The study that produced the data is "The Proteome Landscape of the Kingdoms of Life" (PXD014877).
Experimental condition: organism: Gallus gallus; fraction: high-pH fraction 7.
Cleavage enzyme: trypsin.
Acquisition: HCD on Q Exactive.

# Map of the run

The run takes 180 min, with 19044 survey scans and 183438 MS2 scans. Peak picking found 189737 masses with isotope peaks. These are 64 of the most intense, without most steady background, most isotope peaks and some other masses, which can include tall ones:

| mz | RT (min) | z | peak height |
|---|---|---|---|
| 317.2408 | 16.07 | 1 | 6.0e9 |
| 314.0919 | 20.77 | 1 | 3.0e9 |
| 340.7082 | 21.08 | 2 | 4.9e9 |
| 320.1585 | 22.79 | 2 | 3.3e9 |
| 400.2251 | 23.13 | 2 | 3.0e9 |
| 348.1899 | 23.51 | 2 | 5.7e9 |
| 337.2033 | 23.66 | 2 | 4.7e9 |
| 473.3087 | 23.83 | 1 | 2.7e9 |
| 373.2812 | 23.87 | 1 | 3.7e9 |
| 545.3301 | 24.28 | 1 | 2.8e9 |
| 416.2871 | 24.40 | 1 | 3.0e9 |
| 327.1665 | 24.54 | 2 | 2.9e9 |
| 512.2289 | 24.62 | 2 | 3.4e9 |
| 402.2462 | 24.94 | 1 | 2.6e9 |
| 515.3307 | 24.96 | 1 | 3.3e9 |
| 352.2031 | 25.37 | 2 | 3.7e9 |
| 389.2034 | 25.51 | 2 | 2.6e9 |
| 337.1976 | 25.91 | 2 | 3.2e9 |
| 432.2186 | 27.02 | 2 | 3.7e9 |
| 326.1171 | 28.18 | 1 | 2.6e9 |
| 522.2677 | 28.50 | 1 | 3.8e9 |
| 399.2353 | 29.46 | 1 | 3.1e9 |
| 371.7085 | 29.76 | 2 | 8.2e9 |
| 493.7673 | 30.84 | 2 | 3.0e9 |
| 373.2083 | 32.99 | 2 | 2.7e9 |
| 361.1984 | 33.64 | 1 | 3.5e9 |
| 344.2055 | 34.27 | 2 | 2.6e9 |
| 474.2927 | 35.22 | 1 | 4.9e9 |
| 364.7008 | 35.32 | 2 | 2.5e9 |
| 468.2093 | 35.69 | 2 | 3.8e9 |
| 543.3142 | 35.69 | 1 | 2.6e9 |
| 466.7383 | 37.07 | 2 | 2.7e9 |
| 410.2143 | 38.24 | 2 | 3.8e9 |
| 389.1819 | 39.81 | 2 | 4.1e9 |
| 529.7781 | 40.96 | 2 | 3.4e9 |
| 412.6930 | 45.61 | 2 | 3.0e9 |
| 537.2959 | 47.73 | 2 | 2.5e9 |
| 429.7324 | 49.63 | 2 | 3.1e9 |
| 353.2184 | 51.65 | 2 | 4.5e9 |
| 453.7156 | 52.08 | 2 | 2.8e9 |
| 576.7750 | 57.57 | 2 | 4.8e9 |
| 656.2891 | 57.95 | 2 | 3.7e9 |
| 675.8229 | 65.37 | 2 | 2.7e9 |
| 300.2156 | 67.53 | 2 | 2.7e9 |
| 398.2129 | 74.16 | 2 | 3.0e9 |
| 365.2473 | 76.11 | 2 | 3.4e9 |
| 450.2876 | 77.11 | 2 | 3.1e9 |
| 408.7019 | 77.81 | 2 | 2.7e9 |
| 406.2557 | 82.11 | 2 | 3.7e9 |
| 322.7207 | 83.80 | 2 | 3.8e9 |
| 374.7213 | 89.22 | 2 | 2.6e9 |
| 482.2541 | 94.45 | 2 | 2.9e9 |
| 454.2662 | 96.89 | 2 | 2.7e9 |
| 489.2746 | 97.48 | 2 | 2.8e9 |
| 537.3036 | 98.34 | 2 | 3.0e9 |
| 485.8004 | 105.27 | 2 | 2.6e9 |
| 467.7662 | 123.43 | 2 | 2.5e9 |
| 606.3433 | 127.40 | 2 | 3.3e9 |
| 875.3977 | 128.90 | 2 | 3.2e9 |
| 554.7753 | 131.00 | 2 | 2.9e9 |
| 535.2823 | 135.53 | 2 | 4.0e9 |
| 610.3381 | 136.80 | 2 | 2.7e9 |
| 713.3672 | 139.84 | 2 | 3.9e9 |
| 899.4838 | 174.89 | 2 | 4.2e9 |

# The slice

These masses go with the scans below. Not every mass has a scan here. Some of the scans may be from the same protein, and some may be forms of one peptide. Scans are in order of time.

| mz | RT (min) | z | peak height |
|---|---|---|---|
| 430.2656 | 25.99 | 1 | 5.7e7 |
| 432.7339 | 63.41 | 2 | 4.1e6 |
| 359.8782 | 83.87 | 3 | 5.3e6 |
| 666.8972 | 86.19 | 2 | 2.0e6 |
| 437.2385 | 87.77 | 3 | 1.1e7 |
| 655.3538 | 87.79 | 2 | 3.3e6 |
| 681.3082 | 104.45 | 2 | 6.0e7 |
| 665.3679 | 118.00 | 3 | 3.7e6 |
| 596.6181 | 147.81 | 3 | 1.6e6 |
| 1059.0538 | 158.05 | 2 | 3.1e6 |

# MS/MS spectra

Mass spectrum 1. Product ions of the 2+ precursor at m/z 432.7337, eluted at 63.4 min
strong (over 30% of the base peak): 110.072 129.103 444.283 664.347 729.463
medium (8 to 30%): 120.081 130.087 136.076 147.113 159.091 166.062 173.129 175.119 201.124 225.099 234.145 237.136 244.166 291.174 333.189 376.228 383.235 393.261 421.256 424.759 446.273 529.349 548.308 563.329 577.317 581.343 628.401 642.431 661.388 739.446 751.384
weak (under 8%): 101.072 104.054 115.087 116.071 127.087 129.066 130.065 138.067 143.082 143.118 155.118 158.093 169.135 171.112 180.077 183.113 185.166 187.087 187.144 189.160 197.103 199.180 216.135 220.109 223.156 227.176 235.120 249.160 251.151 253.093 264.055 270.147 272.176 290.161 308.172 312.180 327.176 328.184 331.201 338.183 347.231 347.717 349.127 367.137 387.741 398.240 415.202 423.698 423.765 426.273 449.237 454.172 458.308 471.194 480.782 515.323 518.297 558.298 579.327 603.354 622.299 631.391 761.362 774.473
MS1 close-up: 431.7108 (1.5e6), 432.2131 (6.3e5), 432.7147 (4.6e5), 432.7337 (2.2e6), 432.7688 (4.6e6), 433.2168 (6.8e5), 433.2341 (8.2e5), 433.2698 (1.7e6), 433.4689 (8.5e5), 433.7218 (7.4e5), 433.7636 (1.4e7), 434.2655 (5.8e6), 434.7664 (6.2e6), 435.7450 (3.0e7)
Sequence: LSSMLSAR 99%
Assignments:
m/z 104.05: imm M
m/z 158.09: y1-NH3
m/z 173.13: a2
m/z 175.12: y1
m/z 183.11: b2-H2O
m/z 201.12: b2
m/z 270.15: b3-H2O
m/z 333.19: y3
m/z 446.27: y4
m/z 577.32: y5
m/z 664.35: y6
m/z 751.38: y7

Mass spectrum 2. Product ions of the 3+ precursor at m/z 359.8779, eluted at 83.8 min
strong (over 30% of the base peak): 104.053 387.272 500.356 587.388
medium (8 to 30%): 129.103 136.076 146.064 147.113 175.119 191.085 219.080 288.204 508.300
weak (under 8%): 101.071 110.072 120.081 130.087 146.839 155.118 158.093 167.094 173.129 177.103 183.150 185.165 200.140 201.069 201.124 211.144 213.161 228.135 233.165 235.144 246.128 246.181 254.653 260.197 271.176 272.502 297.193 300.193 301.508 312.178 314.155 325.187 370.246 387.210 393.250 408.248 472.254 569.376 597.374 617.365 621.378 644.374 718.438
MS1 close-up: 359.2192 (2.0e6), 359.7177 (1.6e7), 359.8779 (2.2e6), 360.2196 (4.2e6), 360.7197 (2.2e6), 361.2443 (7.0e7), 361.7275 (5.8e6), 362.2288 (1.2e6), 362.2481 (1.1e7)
Sequence: YVPPLPVHR 90%
Assignments:
m/z 110.07: imm H
m/z 136.08: imm Y
m/z 158.09: y1-NH3
m/z 175.12: y1
m/z 235.14: a2
m/z 254.65: y4^2
m/z 272.50: y7^3
m/z 312.18: y2
m/z 408.25: y7^2
m/z 508.30: y4
m/z 621.38: y5
m/z 718.44: y6

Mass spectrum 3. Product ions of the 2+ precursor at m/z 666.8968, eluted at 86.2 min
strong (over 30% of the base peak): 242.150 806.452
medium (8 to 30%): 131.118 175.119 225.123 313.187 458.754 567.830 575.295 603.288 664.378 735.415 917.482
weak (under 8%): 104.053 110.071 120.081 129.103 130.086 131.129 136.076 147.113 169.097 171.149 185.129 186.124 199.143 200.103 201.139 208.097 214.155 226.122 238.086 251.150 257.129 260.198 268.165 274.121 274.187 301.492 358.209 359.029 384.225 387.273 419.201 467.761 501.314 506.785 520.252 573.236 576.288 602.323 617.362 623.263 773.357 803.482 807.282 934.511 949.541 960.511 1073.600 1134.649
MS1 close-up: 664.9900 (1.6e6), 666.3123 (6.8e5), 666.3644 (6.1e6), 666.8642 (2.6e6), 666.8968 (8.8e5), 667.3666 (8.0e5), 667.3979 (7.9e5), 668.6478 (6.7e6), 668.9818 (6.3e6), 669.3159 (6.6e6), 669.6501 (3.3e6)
Sequence: VVK[Carbamidomethyl]GQVEYLLK 40%; else other 60%
Assignments:
m/z 129.10: y1-H2O
m/z 130.09: y1-NH3
m/z 136.08: imm Y
m/z 147.11: y1
m/z 171.15: a2
m/z 199.14: b2
m/z 260.20: y2
m/z 567.83: y9^2
m/z 617.36: y10^2
m/z 949.54: y8
m/z 960.51: b8
m/z 1073.60: b9
m/z 1134.65: y9

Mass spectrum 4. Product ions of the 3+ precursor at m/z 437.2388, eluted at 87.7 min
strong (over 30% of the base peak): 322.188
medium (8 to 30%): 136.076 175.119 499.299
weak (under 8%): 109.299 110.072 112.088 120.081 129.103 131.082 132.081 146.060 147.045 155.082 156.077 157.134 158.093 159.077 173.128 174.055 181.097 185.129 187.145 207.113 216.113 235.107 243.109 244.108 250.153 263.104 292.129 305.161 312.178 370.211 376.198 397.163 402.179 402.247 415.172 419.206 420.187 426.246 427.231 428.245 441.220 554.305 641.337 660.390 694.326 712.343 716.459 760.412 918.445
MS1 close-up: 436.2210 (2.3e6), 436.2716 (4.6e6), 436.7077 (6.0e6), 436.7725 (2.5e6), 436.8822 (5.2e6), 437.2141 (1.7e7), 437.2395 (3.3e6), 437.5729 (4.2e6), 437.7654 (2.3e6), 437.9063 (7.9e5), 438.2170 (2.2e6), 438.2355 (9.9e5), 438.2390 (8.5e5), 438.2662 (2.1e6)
Sequence: NYHPVTVPGLGR 80%; else other 20%
Assignments:
m/z 110.07: imm H
m/z 112.09: imm R-NH3
m/z 136.08: imm Y
m/z 158.09: y1-NH3
m/z 175.12: y1
m/z 250.15: y5^2
m/z 397.16: b3-H2O
m/z 402.25: y4
m/z 415.17: b3
m/z 499.30: y5
m/z 694.33: b6-H2O
m/z 712.34: b6

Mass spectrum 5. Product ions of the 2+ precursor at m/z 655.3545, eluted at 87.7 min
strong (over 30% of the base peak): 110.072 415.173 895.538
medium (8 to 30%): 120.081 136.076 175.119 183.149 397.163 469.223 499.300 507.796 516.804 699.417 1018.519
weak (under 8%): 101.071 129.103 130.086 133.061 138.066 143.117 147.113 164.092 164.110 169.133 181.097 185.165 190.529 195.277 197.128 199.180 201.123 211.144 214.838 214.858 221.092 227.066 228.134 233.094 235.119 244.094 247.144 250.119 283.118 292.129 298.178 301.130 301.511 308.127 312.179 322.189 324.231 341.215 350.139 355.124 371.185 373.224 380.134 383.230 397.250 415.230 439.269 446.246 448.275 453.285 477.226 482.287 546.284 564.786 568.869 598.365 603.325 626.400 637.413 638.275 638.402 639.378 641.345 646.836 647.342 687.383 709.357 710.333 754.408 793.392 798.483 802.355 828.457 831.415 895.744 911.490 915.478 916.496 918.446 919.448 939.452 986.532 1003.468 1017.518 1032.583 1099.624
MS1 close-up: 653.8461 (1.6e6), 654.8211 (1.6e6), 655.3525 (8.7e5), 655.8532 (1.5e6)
Sequence: NYHPVTVPGLGR 95%
Assignments:
m/z 110.07: imm H
m/z 136.08: imm Y
m/z 169.13: int PV-CO
m/z 175.12: y1
m/z 197.13: int PV
m/z 201.12: int VT
m/z 228.13: int GLG
m/z 235.12: int HP
m/z 250.12: a2
m/z 298.18: int PVT
m/z 301.13: int YH
m/z 397.16: b3-H2O
m/z 415.17: b3
m/z 439.27: y9-H2O^2
m/z 448.28: y9^2
m/z 499.30: y5
m/z 507.80: y10-H2O^2
m/z 516.80: y10^2
m/z 598.37: y6
m/z 646.84: prec-NH3^2
m/z 647.34: prec-NH3^2 isotope
m/z 699.42: y7
m/z 793.39: b7-H2O
m/z 798.48: y8
m/z 895.54: y9
m/z 1032.58: y10

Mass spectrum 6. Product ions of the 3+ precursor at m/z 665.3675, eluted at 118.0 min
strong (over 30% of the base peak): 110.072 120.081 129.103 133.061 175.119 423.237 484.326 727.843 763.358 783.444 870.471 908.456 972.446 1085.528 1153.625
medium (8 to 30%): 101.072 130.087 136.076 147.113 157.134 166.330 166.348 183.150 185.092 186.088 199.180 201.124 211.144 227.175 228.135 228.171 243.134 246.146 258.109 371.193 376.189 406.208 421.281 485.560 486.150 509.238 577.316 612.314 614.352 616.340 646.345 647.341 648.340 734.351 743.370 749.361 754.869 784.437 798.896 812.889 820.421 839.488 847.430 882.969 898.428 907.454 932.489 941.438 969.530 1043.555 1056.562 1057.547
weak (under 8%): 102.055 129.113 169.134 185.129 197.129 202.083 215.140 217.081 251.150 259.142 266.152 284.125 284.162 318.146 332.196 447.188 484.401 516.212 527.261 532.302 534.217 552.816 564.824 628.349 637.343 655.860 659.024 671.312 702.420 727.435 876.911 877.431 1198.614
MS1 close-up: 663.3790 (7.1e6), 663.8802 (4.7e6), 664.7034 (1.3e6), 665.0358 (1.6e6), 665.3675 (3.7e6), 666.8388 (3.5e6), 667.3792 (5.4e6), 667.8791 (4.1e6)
Sequence: KVEFVVHPSVSPSDPLVR via the M+2 peak 99%
Assignments:
m/z 102.06: imm E
m/z 110.07: imm H
m/z 120.08: imm F
m/z 129.11: imm R
m/z 175.12: y1
m/z 211.14: b2-NH3
m/z 228.17: b2
m/z 266.15: int PSV-H2O
m/z 284.16: int PSV
m/z 371.19: int PSVS
m/z 376.19: int VEF
m/z 484.33: y4
m/z 552.82: b10-H2O^2
m/z 577.32: y11^2
m/z 659.02: prec-NH3^3
m/z 702.42: b6
m/z 783.44: y7
m/z 870.47: y8
m/z 882.97: y16^2
m/z 969.53: y9
m/z 1056.56: y10
m/z 1153.63: y11

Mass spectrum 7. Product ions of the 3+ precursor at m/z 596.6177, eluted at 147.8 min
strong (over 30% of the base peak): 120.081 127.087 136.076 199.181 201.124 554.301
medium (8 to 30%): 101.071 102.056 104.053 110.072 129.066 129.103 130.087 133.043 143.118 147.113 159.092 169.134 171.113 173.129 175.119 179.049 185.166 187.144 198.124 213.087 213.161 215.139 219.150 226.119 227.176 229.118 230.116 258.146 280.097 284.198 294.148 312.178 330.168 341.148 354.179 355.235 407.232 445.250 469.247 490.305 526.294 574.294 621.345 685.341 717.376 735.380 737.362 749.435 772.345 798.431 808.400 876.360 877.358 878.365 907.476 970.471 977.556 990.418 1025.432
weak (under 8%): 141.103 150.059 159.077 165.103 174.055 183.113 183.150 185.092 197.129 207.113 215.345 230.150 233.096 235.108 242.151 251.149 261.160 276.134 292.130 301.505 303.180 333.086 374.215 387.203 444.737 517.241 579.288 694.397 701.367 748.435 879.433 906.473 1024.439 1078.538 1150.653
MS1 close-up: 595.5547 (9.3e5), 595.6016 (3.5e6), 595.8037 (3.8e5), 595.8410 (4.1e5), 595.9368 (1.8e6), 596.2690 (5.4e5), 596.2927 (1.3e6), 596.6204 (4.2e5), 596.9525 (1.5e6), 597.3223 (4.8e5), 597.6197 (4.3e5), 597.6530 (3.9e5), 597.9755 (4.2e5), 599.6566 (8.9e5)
Sequence: IIGATDSC[Carbamidomethyl]GDLMFLM[Oxidation]K 99%
Assignments:
m/z 104.05: imm M
m/z 120.08: imm F
m/z 129.10: y1-H2O
m/z 130.09: y1-NH3
m/z 133.04: imm C(cam)
m/z 147.11: y1
m/z 199.18: a2
m/z 227.18: b2
m/z 230.12: int GAT
m/z 230.15: y2-CH4SO
m/z 242.15: int IGA
m/z 284.20: b3
m/z 294.15: y2
m/z 333.09: int C[Carbamidomethyl]GD
m/z 355.24: b4
m/z 407.23: y3
m/z 490.31: y4-CH4SO
m/z 554.30: y4
m/z 621.35: y5-CH4SO
m/z 685.34: y5
m/z 798.43: y6
m/z 906.47: y8-CH4SO
m/z 970.47: y8
m/z 990.42: b10

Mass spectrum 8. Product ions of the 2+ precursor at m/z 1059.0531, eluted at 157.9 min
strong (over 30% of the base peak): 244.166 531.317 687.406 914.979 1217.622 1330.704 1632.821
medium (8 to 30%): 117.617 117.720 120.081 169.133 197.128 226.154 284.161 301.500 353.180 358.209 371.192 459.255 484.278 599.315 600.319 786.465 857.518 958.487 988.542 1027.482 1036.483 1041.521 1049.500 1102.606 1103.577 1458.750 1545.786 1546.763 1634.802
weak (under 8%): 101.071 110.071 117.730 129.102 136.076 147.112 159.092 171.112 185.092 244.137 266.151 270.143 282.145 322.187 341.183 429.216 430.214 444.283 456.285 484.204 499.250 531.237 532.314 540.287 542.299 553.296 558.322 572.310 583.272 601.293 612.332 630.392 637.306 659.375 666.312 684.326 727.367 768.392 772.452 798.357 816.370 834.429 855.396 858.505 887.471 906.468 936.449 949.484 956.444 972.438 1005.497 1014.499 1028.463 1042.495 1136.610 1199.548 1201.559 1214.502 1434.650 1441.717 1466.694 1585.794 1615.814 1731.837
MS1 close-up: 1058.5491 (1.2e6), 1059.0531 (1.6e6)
Sequence: LSSPVSSQLDNMAVGVSSLPK via the M+1 peak 99%
Assignments:
m/z 101.07: imm Q
m/z 129.10: y1-H2O
m/z 147.11: y1
m/z 169.13: int PV-CO
m/z 171.11: int AV
m/z 185.09: int SP
m/z 197.13: int PV
m/z 226.15: y2-H2O
m/z 244.17: y2
m/z 266.15: int SPV-H2O
m/z 270.14: b3-H2O
m/z 284.16: int SPV
m/z 371.19: int SSPV
m/z 444.28: y4
m/z 456.29: a5
m/z 484.28: b5
m/z 499.25: int PVSSQ
m/z 531.32: y5
m/z 553.30: b6-H2O
m/z 600.32: y12-H2O^2
m/z 612.33: int PVSSQL
m/z 630.39: y6
m/z 687.41: y7
m/z 768.39: b8-H2O
m/z 786.47: y8
m/z 857.52: y9
m/z 906.47: y18-NH3^2
m/z 914.98: y18^2
m/z 949.48: y19-H2O^2
m/z 958.49: y19^2
m/z 988.54: y10
m/z 1014.50: b10
m/z 1102.61: y11
m/z 1217.62: y12
m/z 1330.70: y13
m/z 1441.72: y14-NH3
m/z 1458.75: y14
m/z 1545.79: y15
m/z 1585.79: b16
m/z 1615.81: y16-NH3
m/z 1632.82: y16

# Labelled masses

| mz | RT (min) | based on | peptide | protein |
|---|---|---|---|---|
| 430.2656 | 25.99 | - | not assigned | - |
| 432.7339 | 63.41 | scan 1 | LSSMLSAR | GTF3C1 |
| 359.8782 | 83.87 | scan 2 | YVPPLPVHR | GTF3C1 |
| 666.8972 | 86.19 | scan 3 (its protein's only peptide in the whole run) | VVK[Carbamidomethyl]GQVEYLLK (only a guess) | CBX5, if the peptide is right (rests on one peptide) |
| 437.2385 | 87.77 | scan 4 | NYHPVTVPGLGR (uncertain) | GTF3C1, if the peptide is right |
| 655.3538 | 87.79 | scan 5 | NYHPVTVPGLGR | GTF3C1 |
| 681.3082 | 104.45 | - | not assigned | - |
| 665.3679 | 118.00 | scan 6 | KVEFVVHPSVSPSDPLVR via the M+2 peak | GTF3C1 |
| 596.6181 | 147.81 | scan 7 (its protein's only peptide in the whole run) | IIGATDSC[Carbamidomethyl]GDLMFLM[Oxidation]K | CBX5 (rests on one peptide) |
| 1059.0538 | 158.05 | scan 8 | LSSPVSSQLDNMAVGVSSLPK via the M+1 peak | GTF3C1 |

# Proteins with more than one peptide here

- Scans 1, 2, 5, 6 and 8: 5 peptides of Ral transcription factor IIIC subunit 1 (GTF3C1, A0A8V0ZA51). These scans cover residues 262-269, 691-708, 782-793, 886-894 and 1678-1698 of its 2143 residues. Scan 4 may belong here too.